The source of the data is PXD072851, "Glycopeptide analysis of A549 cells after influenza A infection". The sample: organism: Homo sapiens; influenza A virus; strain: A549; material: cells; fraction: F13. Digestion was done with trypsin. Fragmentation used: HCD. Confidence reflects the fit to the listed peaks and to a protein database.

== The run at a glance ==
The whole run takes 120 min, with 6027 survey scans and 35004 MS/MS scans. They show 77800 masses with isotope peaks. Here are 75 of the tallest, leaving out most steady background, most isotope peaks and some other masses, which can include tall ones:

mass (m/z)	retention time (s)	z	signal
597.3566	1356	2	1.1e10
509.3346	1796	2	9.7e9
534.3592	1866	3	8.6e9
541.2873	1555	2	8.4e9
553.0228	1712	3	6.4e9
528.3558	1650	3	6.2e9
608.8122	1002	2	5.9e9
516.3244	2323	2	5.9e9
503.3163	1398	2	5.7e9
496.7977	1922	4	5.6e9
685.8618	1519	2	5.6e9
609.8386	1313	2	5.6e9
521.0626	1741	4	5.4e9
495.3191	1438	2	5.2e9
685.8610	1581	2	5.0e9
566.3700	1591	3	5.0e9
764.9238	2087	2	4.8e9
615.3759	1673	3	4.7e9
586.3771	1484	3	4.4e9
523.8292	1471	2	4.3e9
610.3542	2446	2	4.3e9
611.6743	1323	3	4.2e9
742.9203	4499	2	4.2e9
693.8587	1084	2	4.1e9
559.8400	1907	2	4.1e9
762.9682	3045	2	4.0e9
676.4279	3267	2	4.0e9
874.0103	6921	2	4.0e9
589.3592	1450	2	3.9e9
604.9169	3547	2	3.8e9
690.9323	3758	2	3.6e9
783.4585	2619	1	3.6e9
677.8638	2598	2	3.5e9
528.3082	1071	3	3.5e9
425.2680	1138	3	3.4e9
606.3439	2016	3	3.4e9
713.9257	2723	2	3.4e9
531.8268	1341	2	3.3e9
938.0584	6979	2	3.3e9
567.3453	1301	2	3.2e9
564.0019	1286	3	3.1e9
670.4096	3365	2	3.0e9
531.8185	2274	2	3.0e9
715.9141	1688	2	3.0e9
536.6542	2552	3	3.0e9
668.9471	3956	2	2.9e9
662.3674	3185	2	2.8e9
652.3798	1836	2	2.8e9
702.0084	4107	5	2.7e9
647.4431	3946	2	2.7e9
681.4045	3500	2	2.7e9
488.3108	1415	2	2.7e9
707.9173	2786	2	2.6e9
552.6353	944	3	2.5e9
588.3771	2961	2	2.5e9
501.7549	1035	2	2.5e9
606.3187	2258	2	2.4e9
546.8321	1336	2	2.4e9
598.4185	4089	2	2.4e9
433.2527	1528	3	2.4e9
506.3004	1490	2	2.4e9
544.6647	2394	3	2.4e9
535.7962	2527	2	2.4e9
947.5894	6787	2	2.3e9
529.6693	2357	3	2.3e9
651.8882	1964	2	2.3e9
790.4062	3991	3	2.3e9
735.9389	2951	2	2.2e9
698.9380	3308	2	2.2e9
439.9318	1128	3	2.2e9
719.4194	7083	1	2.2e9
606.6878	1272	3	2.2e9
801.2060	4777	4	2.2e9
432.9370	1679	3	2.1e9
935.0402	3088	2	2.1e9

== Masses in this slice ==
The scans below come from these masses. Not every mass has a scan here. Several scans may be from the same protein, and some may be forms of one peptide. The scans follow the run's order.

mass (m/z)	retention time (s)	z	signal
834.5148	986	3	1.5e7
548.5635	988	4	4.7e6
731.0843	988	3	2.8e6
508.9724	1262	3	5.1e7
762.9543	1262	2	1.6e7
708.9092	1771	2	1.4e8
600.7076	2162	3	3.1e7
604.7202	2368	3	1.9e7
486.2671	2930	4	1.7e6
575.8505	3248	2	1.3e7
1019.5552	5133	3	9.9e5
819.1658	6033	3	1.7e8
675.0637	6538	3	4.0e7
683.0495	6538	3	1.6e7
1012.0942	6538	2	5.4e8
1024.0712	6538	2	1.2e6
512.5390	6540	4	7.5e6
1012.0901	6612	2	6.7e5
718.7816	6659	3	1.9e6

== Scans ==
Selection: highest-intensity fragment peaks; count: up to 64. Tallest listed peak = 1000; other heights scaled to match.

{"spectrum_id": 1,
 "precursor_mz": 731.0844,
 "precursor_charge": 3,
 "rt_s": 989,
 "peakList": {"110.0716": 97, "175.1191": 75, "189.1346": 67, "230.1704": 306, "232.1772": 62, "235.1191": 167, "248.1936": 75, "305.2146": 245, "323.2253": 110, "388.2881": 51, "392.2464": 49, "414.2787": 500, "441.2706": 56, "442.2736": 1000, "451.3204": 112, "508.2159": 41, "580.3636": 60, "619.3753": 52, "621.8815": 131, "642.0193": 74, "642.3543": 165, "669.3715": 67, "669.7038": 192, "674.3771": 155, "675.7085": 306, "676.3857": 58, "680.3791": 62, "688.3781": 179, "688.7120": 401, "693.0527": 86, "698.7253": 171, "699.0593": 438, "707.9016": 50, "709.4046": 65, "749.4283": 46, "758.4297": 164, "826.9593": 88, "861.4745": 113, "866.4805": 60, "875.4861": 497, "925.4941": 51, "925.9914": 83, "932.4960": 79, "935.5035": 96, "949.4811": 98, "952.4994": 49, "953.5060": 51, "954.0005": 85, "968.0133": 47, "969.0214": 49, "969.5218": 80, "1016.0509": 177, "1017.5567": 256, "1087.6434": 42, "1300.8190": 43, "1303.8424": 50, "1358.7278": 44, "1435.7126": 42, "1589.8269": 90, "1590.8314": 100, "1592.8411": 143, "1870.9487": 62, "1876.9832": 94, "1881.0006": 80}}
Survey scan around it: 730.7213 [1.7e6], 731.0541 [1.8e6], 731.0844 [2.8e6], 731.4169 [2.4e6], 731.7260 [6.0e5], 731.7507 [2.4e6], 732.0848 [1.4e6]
Best match: (+304.21)-HPHTGDTK(+304.21)EEK(+304.21)
Reliability: 99%
Protein: Death-associated protein 1 (DAP, P51397)
Assignments: H immonium 110.07 | tag ion 305.21 | a1 414.28 | b1 442.27 | y1 451.32 | internal-PHTGD 508.22 | y2 580.36 | y5²⁺ 621.88 | b3 676.39 | y7²⁺ 707.90 | y3 709.40 | y8-H2O²⁺ 749.43 | y8²⁺ 758.43 | y9²⁺ 826.96 | y10-H2O²⁺ 866.48 | y10²⁺ 875.49 | b6 949.48

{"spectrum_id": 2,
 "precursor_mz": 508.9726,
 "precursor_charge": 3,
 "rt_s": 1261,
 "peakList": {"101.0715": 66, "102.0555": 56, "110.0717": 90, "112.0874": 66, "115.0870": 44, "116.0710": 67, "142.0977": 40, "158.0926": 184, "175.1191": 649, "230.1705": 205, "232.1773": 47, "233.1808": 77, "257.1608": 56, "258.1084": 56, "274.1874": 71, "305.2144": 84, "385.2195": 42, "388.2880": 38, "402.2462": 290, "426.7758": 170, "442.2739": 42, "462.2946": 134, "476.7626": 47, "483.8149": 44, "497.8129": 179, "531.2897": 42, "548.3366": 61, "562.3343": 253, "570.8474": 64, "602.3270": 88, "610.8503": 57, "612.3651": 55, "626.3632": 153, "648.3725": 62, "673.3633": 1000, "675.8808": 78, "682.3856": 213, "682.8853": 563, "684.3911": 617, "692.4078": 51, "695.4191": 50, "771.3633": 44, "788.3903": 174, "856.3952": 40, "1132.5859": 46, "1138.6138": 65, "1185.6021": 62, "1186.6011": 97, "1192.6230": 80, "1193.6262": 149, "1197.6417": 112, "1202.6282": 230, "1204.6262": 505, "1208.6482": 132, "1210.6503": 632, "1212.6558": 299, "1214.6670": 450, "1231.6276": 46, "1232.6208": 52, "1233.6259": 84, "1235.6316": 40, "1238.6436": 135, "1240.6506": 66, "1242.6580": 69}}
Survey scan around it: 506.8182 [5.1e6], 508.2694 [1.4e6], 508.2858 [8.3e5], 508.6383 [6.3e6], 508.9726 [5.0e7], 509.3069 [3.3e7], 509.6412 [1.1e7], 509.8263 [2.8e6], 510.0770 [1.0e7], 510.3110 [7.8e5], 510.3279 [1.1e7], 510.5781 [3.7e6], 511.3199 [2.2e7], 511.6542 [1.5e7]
Best match: (+304.21)-K(+304.21)DAAEQVR
Reliability: 99%
Protein: Ataxin-2 (ATXN2, Q99700)
Assignments: Q immonium 101.07 | E immonium 102.06 | R-NH3 immonium 112.09 | y1-NH3 158.09 | y1 175.12 | y2-NH3 257.16 | internal-DAA 258.11 | y2 274.19 | tag ion 305.21 | y3-NH3 385.22 | y3 402.25 | b2²⁺ 426.78 | b3²⁺ 462.29 | b4²⁺ 497.81 | y4 531.29 | b5²⁺ 562.33 | y5 602.33 | b6²⁺ 626.36 | y6 673.36 | y7-NH3 771.36 | y7 788.39

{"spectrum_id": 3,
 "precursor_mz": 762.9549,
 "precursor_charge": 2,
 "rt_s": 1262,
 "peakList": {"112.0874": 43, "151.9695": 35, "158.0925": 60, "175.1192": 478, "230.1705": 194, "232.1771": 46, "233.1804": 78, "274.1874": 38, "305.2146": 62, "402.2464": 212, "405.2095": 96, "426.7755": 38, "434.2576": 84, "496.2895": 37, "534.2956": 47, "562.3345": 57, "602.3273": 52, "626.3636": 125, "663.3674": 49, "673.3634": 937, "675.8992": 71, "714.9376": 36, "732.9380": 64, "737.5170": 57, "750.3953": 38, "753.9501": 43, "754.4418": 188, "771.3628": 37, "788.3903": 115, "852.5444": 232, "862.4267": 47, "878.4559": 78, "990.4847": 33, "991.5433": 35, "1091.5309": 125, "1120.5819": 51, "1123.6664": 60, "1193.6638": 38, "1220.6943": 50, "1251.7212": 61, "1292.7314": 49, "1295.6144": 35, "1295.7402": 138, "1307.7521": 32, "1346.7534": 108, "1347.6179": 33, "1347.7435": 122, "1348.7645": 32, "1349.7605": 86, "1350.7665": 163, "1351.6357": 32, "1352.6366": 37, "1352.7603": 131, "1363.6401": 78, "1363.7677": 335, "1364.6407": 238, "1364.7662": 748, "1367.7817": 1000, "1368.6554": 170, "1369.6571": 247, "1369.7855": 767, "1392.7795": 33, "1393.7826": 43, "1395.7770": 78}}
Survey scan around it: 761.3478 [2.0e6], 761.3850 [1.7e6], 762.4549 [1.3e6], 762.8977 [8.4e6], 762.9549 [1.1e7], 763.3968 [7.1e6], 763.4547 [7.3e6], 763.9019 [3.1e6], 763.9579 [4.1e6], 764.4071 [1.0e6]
Same neutral mass as scan 2, at another charge and at about the same time. Shared peaks include scan 2's b5²⁺, b6²⁺, y1, y2, y3, y5, y6 and y7.
Best match: (+304.21)-K(+304.21)DAAEQVR
Reliability: 99%
Protein: Ataxin-2 (ATXN2, Q99700)
Assignments: R-NH3 immonium 112.09 | y1-NH3 158.09 | y1 175.12 | y2 274.19 | tag ion 305.21 | y3 402.25 | b5²⁺ 562.33 | y5 602.33 | b6²⁺ 626.36 | y6 673.36 | b7²⁺ 675.90 | b1 737.52 | parent-H2O²⁺ 753.95 | parent-NH3²⁺ 754.44 | y7-NH3 771.36 | y7 788.39 | b2 852.54 | b5 1123.67 | b6 1251.72
Likely co-fragmented peptide: (+304.21)-ETQSQLETER, charge 2, m/z 762.90; its peaks: y3 405.21 | b3 663.37 | b4 750.40 | y7 862.43 | b5 878.46 | y8 990.48 | b6 991.54 | y9 1091.53 | b7 1120.58

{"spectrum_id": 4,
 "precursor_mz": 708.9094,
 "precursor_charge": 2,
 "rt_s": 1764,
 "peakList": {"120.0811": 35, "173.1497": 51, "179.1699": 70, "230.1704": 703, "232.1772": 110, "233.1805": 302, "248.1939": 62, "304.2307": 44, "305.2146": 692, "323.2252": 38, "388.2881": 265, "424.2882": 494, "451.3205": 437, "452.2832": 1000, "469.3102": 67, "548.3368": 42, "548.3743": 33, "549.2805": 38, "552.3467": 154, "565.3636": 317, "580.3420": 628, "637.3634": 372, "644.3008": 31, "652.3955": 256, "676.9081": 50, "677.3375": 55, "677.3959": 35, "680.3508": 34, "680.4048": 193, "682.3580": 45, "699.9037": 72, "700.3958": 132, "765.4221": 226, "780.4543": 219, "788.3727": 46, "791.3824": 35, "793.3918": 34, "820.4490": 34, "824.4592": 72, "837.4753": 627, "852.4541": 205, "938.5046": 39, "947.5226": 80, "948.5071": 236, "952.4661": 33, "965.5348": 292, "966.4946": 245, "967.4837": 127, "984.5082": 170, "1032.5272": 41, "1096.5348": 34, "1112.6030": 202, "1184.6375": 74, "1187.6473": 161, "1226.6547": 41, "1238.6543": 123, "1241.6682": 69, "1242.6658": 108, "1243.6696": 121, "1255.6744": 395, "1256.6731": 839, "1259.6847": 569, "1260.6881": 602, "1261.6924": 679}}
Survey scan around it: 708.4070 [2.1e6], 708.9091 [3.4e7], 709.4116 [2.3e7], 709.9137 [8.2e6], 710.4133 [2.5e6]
Best match: (+304.21)-FQGAGSNK(+304.21)
Reliability: 99%
Protein: Interleukin enhancer-binding factor 3 (ILF3, Q12906)
Assignments: F immonium 120.08 | tag ion 305.21 | a1 424.29 | y1 451.32 | b1 452.28 | y2-NH3 548.34 | a2 552.35 | y2 565.36 | b2 580.34 | b3 637.36 | y3 652.40 | parent-H2O²⁺ 699.90 | parent-NH3²⁺ 700.40 | b5 765.42 | y5 780.45 | y6-NH3 820.45 | a6 824.46 | y6 837.48 | b6 852.45 | a7 938.50 | y7-H2O 947.52 | y7-NH3 948.51 | y7 965.53 | b7 966.49

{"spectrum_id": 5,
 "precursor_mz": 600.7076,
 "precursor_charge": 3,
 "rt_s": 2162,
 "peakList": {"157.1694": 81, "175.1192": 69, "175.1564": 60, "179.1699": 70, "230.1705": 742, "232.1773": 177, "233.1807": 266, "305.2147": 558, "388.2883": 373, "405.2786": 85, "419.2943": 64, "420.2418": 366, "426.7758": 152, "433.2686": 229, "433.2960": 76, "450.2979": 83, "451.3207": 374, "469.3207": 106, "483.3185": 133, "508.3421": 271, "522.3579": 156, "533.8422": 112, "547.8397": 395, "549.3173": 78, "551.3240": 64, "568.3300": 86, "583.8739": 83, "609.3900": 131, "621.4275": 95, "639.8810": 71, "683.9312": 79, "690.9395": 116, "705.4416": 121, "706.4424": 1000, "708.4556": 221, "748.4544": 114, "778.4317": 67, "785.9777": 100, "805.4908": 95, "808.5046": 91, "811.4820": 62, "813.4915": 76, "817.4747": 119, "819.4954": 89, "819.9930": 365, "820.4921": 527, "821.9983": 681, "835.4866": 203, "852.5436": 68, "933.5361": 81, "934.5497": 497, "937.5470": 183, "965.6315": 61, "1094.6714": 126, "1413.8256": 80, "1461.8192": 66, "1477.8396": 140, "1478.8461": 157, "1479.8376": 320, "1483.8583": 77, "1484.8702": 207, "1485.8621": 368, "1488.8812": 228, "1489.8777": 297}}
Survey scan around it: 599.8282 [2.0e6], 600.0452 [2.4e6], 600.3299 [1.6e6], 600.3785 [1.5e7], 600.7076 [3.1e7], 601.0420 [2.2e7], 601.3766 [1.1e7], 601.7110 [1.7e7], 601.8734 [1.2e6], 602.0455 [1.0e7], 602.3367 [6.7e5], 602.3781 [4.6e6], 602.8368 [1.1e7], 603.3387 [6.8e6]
Best match: (+304.21)-DK(+304.21)IEPSAK(+304.21)
Reliability: 99%
Protein: Ataxin-2 (ATXN2, Q99700)
Assignments: tag ion 305.21 | b1 420.24 | b2²⁺ 426.78 | y1 451.32 | b3²⁺ 483.32 | y2 522.36 | b4²⁺ 547.84 | y3 609.39 | b6²⁺ 639.88 | y7²⁺ 690.94 | y4 706.44 | y5-H2O 817.47 | y5 835.49 | b2 852.54 | b3 965.63 | b4 1094.67

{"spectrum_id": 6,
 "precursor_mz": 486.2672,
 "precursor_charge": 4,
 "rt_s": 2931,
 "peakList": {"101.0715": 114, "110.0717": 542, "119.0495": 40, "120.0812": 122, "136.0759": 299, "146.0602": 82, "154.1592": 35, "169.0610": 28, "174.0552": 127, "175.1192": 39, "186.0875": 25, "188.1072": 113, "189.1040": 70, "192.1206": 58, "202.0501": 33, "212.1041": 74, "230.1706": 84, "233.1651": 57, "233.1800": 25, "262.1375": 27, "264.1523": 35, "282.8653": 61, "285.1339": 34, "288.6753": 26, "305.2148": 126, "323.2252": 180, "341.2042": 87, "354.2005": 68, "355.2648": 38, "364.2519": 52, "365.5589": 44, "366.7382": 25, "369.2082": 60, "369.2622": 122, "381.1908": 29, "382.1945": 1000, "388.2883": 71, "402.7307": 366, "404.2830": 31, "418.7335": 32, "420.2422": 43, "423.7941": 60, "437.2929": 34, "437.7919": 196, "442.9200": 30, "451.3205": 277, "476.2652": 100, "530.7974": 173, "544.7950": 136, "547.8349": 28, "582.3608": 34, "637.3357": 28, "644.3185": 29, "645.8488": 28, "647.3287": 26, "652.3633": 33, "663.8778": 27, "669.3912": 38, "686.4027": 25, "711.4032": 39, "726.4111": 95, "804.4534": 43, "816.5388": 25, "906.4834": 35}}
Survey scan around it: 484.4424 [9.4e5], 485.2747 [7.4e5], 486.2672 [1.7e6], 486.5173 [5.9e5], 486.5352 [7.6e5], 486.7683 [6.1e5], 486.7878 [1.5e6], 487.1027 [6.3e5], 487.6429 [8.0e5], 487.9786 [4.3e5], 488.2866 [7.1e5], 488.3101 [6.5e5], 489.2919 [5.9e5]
Best match: (+304.21)-DRLDFHQGW(+31.99)K(+304.21)
Reliability: 90%
Protein: Sentrin-specific protease 3 (SENP3, Q9H4L4)
Assignments: Q immonium 101.07 | H immonium 110.07 | F immonium 120.08 | b2²⁺ 288.68 | tag ion 305.21 | b4²⁺ 402.73 | b1 420.24 | y1 451.32 | b5²⁺ 476.27 | b6²⁺ 544.80 | b8²⁺ 637.34 | y2-NH3 652.36 | y2 669.39 | y3 726.41 | b4 804.45

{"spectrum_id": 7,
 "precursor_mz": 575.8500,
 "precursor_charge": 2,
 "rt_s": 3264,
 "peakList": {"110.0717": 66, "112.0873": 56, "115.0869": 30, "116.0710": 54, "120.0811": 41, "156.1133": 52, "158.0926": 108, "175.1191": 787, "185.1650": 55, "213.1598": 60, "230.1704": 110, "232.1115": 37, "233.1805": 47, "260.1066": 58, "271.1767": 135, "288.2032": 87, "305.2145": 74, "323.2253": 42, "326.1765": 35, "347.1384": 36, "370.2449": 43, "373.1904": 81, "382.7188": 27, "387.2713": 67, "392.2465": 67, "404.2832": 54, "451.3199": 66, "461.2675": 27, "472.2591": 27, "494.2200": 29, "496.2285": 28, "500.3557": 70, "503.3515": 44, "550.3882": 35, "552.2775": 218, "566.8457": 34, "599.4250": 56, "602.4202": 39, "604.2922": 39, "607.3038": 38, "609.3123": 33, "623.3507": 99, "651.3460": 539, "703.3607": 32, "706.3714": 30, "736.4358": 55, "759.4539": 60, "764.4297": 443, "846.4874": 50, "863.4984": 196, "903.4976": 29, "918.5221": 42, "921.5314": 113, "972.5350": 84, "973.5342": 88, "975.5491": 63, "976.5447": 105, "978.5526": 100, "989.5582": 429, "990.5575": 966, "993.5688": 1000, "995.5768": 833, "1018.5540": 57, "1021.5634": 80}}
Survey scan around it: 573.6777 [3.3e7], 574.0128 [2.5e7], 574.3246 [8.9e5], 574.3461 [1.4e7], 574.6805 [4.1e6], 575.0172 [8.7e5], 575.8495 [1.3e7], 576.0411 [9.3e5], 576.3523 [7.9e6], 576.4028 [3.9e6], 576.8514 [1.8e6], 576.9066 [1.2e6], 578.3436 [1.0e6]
Best match: (+304.21)-SC(+57.02)VIVIR
Reliability: 60%
Alternative assignments: (+304.21)-SC(+57.02)VIVLR (35%)
The sequence fits with Ile and with Leu.
Protein: Interleukin enhancer-binding factor 3 (ILF3, Q12906) (or a close relative)
Assignments, assuming the first: R-NH3 immonium 112.09 | y1-NH3 158.09 | y1 175.12 | y2-NH3 271.18 | y2 288.20 | tag ion 305.21 | y3-NH3 370.24 | internal-C(+57.02)VI 373.19 | y3 387.27 | b1 392.25 | internal-C(+57.02)VIV 472.26 | y4 500.36 | b2 552.28 | parent-H2O²⁺ 566.85 | y5 599.43 | a3 623.35 | b3 651.35 | a4 736.44 | y6 759.45 | b4 764.43 | b5 863.50

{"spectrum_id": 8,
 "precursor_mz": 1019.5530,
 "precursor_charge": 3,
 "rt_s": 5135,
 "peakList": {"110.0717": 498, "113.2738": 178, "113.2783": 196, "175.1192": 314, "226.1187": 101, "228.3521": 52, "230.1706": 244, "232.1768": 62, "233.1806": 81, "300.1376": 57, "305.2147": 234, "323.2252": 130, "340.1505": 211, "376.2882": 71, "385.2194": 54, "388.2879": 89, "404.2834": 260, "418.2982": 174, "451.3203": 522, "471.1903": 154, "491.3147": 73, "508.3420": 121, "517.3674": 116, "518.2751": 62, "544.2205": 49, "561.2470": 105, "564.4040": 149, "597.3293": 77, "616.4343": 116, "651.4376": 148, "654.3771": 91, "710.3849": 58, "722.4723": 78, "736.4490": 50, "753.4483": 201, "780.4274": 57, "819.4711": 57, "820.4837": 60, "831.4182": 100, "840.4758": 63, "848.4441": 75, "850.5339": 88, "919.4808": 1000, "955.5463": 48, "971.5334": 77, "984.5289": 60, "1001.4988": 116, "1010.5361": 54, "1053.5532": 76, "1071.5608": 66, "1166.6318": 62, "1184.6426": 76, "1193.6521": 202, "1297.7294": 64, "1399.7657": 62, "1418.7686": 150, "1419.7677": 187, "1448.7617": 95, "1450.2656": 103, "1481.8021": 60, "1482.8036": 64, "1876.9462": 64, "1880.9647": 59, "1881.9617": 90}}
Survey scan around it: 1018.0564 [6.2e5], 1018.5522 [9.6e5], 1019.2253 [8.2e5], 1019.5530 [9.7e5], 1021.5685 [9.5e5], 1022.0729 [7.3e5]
Best match: (+304.21)-VSYVSGSSLLTTHPQPMDQASLK(+304.21) at M+2
Reliability: 90%
Alternative assignments: (+304.21)-VSYVSGSSLLTTHPQ(+0.98)PMDQASLK(+304.21) at M+1 (10%)
A deamidated peptide is hard to tell from a heavier isotope of the unmodified one.
Protein: Integrator complex subunit 9 (INTS9, Q9NV88)
Assignments, assuming the first: H immonium 110.07 | tag ion 305.21 | a1 376.29 | b1 404.28 | y1 451.32 | b2 491.31 | y2 564.40 | y8²⁺ 597.33 | y3 651.44 | b3 654.38 | y4 722.47 | b4 753.45 | b5 840.48 | y5 850.53 | b7 984.53 | b8-H2O 1053.55 | b8 1071.56 | b9-H2O 1166.63 | b9 1184.64 | y8 1193.65 | b10 1297.73 | y10 1418.77 | y10 isotope 1419.77 | b12-H2O 1481.80 | b12-H2O isotope 1482.80

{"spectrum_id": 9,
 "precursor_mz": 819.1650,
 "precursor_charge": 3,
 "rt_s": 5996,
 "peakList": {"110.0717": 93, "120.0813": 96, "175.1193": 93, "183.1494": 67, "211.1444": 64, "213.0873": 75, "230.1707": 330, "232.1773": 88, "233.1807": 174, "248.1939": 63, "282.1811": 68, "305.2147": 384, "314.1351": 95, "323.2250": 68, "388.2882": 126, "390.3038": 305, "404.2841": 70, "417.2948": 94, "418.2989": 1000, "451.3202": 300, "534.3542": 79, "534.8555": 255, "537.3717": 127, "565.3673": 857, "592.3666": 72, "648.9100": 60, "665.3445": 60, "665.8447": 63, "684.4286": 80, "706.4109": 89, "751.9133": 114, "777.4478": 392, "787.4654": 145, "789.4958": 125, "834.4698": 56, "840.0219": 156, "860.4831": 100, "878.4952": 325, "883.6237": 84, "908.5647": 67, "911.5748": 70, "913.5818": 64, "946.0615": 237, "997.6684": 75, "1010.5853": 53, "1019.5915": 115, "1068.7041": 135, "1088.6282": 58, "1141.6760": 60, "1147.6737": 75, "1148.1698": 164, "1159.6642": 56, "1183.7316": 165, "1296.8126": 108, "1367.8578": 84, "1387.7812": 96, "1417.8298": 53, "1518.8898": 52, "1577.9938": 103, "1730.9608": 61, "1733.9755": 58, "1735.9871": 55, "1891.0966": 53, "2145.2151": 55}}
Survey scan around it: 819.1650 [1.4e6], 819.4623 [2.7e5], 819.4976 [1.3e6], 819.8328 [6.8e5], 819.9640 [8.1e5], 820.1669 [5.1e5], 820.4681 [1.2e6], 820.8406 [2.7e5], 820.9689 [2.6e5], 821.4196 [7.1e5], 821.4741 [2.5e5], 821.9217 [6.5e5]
Best match: (+304.21)-LFPDTPLALDANK(+304.21)K(+304.21)
Reliability: 99%
Protein: Interleukin enhancer-binding factor 3 (ILF3, Q12906)
Assignments: F immonium 120.08 | internal-PL-CO 183.15 | internal-PL 211.14 | internal-PD 213.09 | internal-PLA 282.18 | tag ion 305.21 | internal-PDT 314.14 | a1 390.30 | b1 418.30 | y1 451.32 | y4²⁺ 534.86 | a2 537.37 | b2 565.37 | y5²⁺ 592.37 | y6²⁺ 648.91 | y7²⁺ 684.43 | b4 777.45 | y9²⁺ 789.50 | y10²⁺ 840.02 | b5-H2O 860.48 | b5 878.50 | y2 883.62 | y12²⁺ 946.06 | y3 997.67 | y13-H2O²⁺ 1010.59 | y13²⁺ 1019.59 | y4 1068.70 | b7 1088.63 | b8 1159.66 | y5 1183.73 | y6 1296.81 | y7 1367.86 | b10 1387.78 | y9 1577.99

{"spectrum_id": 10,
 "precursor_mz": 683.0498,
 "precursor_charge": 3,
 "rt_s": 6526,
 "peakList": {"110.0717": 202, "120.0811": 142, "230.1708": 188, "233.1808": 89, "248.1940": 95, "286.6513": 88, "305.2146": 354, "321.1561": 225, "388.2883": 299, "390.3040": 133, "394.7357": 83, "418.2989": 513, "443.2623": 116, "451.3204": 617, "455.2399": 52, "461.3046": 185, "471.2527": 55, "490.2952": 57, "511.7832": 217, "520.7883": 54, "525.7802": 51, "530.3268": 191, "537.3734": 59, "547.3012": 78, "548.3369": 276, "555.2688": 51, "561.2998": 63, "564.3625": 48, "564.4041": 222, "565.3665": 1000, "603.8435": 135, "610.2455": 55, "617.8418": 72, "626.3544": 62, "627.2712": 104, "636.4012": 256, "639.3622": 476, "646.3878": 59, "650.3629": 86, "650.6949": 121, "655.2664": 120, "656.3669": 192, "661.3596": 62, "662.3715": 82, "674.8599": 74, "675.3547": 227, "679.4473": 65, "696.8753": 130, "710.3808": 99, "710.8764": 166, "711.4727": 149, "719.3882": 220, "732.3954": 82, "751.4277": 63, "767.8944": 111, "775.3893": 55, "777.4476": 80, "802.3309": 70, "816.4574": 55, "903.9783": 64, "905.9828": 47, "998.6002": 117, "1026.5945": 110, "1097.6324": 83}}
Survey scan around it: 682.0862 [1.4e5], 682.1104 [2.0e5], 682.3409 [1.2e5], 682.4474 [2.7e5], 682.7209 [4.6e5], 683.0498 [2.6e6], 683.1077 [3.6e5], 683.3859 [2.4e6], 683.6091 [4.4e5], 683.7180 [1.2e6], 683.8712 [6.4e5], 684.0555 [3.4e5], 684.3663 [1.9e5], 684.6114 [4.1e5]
Against scan 9, this peptide measures about 408.35 Da lighter. Recurring here: scan 9's b1, b2, b4 and y1. Moved by the same mass: that scan's y5 to 775.39 (y4 here).
Best match: (+304.21)-LFPDTPLALDANK(+304.21) with an aluminium ion in place of three protons (+23.958 Da) (unlocalised)
Reliability: 90%
Protein: Interleukin enhancer-binding factor 3 (ILF3, Q12906)
Assignments: F immonium 120.08 | tag ion 305.21 | a1 390.30 | b1 418.30 | y1 451.32 | y6-H2O²⁺ 471.25 | a2 537.37 | y2-NH3 548.34 | b2 565.37 | y3 636.40 | y4 775.39 | b4 777.45

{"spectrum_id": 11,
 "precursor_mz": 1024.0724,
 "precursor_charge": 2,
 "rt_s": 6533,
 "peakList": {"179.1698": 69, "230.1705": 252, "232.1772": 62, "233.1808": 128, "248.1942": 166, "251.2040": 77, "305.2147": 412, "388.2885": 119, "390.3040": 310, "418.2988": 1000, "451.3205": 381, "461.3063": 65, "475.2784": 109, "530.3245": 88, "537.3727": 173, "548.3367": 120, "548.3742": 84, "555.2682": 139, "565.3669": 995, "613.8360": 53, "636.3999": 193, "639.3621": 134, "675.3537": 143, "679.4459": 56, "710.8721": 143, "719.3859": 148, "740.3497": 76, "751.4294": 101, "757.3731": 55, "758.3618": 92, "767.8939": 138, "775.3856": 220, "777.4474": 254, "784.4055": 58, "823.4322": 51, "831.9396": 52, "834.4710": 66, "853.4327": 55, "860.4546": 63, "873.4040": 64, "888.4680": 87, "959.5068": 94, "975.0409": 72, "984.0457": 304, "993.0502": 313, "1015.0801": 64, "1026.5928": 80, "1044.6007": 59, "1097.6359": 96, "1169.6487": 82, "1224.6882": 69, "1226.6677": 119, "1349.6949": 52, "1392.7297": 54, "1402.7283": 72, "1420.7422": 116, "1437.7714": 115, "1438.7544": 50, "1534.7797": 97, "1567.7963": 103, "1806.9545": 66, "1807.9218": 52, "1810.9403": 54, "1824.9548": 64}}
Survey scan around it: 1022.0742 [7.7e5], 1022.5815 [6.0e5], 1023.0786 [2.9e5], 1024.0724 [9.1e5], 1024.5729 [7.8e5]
The same neutral mass as scan 10, at another charge and at about the same time. The peaks in common include that scan's b1, b2, b4, y1, y3 and y4.
Best match: (+304.21)-LFPDTPLALDANK(+304.21) and an aluminium ion in place of three protons (+23.958 Da), position not fixed by the fragments
Reliability: 90%
Protein: Interleukin enhancer-binding factor 3 (ILF3, Q12906)
Assignments: tag ion 305.21 | a1 390.30 | b1 418.30 | y1 451.32 | a2 537.37 | y2-NH3 548.34 | b2 565.37 | y3 636.40 | y4-H2O 757.37 | y4-NH3 758.36 | y4 775.39 | b4 777.45 | y5 888.47 | y6 959.51 | y8 1169.65

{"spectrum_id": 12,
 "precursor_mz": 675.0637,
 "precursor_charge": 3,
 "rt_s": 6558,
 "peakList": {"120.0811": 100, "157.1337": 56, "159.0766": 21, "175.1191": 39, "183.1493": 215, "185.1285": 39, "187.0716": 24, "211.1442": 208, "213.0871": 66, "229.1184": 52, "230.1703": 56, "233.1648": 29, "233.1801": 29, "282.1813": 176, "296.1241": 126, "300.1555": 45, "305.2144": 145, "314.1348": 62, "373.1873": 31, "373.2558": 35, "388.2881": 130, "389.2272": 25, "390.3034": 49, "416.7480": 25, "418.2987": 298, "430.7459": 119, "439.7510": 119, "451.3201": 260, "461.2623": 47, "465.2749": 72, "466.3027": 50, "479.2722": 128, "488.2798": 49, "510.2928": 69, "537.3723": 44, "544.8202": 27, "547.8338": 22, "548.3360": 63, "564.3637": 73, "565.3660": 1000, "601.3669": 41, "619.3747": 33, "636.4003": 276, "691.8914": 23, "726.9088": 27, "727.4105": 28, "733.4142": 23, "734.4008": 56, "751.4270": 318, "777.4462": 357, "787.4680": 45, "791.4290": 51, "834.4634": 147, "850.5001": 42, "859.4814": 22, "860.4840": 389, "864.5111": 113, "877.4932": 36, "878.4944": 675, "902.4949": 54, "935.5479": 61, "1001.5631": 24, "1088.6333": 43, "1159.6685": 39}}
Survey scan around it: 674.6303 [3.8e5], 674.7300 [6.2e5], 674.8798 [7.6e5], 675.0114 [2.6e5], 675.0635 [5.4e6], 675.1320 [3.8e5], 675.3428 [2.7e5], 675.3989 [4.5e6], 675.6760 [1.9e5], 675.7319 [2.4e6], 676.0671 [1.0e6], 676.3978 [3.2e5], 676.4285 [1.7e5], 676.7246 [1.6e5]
Against scan 10, this peptide measures about 23.96 Da lighter. Shared peaks include that scan's b1, b2, b4, y1 and y3. Shifted by that mass: scan 10's y4 to 751.43.
Best match: (+304.21)-LFPDTPLALDANK(+304.21)
Reliability: 99%
Protein: Interleukin enhancer-binding factor 3 (ILF3, Q12906)
Assignments: F immonium 120.08 | internal-LA-CO 157.13 | internal-DA-CO 159.08 | internal-PL-CO 183.15 | internal-LA 185.13 | internal-DA 187.07 | internal-PL 211.14 | internal-PD 213.09 | internal-LD 229.12 | internal-PLA 282.18 | internal-PDT-H2O 296.12 | internal-ALD 300.16 | tag ion 305.21 | internal-PDT 314.13 | a1 390.30 | b1 418.30 | y1 451.32 | internal-PLALD 510.29 | a2 537.37 | y2-NH3 548.34 | b2 565.37 | y3-NH3 619.37 | y3 636.40 | y4-H2O 733.41 | y4-NH3 734.40 | y4 751.43 | b4 777.45 | a5 850.50 | b5-H2O 860.48 | y5 864.51 | b5 878.49 | y6 935.55 | b7 1088.63 | b8 1159.67

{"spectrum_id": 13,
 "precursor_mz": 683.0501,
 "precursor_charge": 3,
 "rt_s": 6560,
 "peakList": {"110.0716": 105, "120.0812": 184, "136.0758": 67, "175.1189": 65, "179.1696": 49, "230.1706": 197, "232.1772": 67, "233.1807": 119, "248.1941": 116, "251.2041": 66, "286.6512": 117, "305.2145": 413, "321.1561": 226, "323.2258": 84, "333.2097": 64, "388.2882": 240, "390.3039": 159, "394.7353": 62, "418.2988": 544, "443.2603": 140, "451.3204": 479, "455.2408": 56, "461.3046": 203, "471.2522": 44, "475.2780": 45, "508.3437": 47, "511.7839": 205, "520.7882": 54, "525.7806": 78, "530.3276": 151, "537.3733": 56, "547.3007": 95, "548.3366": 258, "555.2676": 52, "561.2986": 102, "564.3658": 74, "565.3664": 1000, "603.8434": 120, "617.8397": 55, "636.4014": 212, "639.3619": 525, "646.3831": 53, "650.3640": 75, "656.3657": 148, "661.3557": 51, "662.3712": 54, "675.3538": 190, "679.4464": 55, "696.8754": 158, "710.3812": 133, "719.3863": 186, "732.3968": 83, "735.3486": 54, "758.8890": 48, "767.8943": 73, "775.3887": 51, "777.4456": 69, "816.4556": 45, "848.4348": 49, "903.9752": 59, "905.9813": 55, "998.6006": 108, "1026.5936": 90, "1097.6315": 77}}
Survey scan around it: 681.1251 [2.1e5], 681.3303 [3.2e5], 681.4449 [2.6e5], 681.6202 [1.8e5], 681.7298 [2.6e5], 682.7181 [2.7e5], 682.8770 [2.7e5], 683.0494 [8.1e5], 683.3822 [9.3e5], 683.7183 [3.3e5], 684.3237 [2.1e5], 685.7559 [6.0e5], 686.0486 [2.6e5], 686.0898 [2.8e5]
The same precursor as scan 10. Shared peaks include scan 10's b1, b2, b4, y1, y3 and y4.
Best match: (+304.21)-LFPDTPLALDANK(+304.21) + an aluminium ion in place of three protons (+23.958 Da) (site open)
Reliability: 90%
Protein: Interleukin enhancer-binding factor 3 (ILF3, Q12906)
Assignments: F immonium 120.08 | tag ion 305.21 | a1 390.30 | b1 418.30 | y1 451.32 | y6-H2O²⁺ 471.25 | a2 537.37 | y2-NH3 548.34 | b2 565.37 | y3 636.40 | y4 775.39 | b4 777.45

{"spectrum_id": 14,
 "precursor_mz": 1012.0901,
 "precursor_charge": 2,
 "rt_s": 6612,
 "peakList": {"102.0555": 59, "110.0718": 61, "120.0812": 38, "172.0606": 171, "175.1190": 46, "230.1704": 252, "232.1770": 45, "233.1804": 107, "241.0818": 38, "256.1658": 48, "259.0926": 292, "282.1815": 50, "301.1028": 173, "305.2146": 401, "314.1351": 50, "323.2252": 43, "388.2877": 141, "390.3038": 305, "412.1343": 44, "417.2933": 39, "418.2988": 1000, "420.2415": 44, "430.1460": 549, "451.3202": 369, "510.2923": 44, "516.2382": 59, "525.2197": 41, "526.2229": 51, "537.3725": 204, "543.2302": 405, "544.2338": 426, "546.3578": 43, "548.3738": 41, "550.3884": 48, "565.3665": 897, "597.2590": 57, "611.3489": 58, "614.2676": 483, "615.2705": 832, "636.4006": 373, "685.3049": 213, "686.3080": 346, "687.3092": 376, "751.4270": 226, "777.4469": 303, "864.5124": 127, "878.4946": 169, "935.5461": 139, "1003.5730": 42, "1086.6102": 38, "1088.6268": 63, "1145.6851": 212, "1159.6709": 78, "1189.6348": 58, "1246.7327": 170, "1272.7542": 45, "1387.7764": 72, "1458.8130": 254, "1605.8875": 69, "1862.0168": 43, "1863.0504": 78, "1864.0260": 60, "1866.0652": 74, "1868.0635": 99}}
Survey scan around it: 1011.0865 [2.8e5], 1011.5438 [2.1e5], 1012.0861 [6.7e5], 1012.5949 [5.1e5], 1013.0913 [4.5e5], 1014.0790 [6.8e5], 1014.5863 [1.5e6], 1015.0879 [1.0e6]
The same neutral mass as scan 12, in a different charge state. Recurring here: scan 12's b5, b7, b8, y1, y3, y4, y5 and y6.
Best match: (+304.21)-LFPDTPLALDANK(+304.21)
Reliability: 99%
Protein: Interleukin enhancer-binding factor 3 (ILF3, Q12906)
Assignments: F immonium 120.08 | internal-PLA 282.18 | tag ion 305.21 | internal-PDT 314.14 | a1 390.30 | b1 418.30 | y1 451.32 | internal-PLALD 510.29 | a2 537.37 | b2 565.37 | y3 636.40 | y4 751.43 | b4 777.45 | y5 864.51 | b5 878.49 | y6 935.55 | parent-NH3²⁺ 1003.57 | b7 1088.63 | y8 1145.69 | b8 1159.67 | y9 1246.73 | b9 1272.75 | b10 1387.78 | b11 1458.81 | y12 1605.89

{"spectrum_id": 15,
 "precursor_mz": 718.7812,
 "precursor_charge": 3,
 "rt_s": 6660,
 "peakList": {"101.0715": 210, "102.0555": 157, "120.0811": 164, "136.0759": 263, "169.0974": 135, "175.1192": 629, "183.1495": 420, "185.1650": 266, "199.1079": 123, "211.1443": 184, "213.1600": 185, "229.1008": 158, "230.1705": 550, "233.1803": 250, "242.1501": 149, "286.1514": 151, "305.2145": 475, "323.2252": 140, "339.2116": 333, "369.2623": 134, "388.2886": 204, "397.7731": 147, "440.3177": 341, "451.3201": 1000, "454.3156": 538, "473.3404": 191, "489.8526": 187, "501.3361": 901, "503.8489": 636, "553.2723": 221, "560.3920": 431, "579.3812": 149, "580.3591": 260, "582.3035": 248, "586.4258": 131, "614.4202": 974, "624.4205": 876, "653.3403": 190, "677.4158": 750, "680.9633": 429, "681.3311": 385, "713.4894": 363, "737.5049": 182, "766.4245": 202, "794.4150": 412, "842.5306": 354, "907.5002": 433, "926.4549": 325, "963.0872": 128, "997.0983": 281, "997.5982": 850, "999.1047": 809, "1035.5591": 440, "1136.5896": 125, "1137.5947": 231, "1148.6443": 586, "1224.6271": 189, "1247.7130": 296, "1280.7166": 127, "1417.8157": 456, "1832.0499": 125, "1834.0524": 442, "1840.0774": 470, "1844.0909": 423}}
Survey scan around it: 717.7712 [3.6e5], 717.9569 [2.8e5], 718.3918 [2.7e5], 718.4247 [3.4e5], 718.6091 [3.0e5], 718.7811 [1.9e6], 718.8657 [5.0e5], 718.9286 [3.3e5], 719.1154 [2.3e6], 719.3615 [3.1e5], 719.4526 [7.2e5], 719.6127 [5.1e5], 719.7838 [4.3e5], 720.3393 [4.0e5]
Best match: (+304.21)-K(+304.21)GLVLQLIQSYQR
Reliability: 99%
Protein: Sentrin-specific protease 3 (SENP3, Q9H4L4)
Assignments: Q immonium 101.07 | Y immonium 136.08 | y1 175.12 | y2-NH3 286.15 | tag ion 305.21 | b1²⁺ 369.26 | b2²⁺ 397.77 | b3²⁺ 454.32 | b4²⁺ 503.85 | y4 553.27 | b5²⁺ 560.39 | b6²⁺ 624.42 | b7²⁺ 680.96 | y5 681.33 | y6 794.42 | y7 907.50 | y8 1035.56 | y9 1148.64 | y10 1247.71 | y12 1417.82

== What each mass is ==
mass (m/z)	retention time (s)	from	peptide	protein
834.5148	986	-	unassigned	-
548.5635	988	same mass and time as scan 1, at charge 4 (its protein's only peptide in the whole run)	(+304.21)-HPHTGDTK(+304.21)EEK(+304.21)	DAP (rests on one peptide)
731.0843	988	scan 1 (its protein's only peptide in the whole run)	(+304.21)-HPHTGDTK(+304.21)EEK(+304.21)	DAP (rests on one peptide)
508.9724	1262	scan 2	(+304.21)-K(+304.21)DAAEQVR	ATXN2
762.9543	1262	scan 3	(+304.21)-K(+304.21)DAAEQVR	ATXN2
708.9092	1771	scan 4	(+304.21)-FQGAGSNK(+304.21)	ILF3
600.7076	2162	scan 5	(+304.21)-DK(+304.21)IEPSAK(+304.21)	ATXN2
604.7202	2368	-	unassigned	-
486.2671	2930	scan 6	(+304.21)-DRLDFHQGW(+31.99)K(+304.21)	SENP3
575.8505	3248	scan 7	(+304.21)-SC(+57.02)VIVIR (I or L uncertain)	ILF3 (or a close relative)
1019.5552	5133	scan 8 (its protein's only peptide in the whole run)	(+304.21)-VSYVSGSSLLTTHPQPMDQASLK(+304.21) at M+2	INTS9 (rests on one peptide)
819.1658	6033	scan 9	(+304.21)-LFPDTPLALDANK(+304.21)K(+304.21)	ILF3
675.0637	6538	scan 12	(+304.21)-LFPDTPLALDANK(+304.21)	ILF3
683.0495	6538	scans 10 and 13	(+304.21)-LFPDTPLALDANK(+304.21) with an aluminium ion in place of three protons (+23.958 Da) (unlocalised)	ILF3
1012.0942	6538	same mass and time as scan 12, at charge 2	(+304.21)-LFPDTPLALDANK(+304.21)	ILF3
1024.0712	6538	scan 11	(+304.21)-LFPDTPLALDANK(+304.21) with an aluminium ion in place of three protons (+23.958 Da); the site is not settled	ILF3
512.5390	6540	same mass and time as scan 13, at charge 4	(+304.21)-LFPDTPLALDANK(+304.21) + an aluminium ion in place of three protons (+23.958 Da) (site open)	ILF3
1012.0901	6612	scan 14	(+304.21)-LFPDTPLALDANK(+304.21)	ILF3
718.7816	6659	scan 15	(+304.21)-K(+304.21)GLVLQLIQSYQR	SENP3

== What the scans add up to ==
- Scans 2, 3 and 5: 2 peptides of Ataxin-2 (ATXN2, Q99700). These scans cover residues 834-841 and 903-910 of its 1313 residues.
- Scans 4, 7, 9, 10, 11, 12, 13 and 14: 4 peptides of Interleukin enhancer-binding factor 3 (ILF3, Q12906). These scans cover residues 225-231, 566-573 and 588-601 of its 894 residues. 1 of the peptides could also come from a close relative.
- Scans 6 and 15: 2 peptides of Sentrin-specific protease 3 (SENP3, Q9H4L4). These scans cover residues 357-369 and 507-516 of its 574 residues.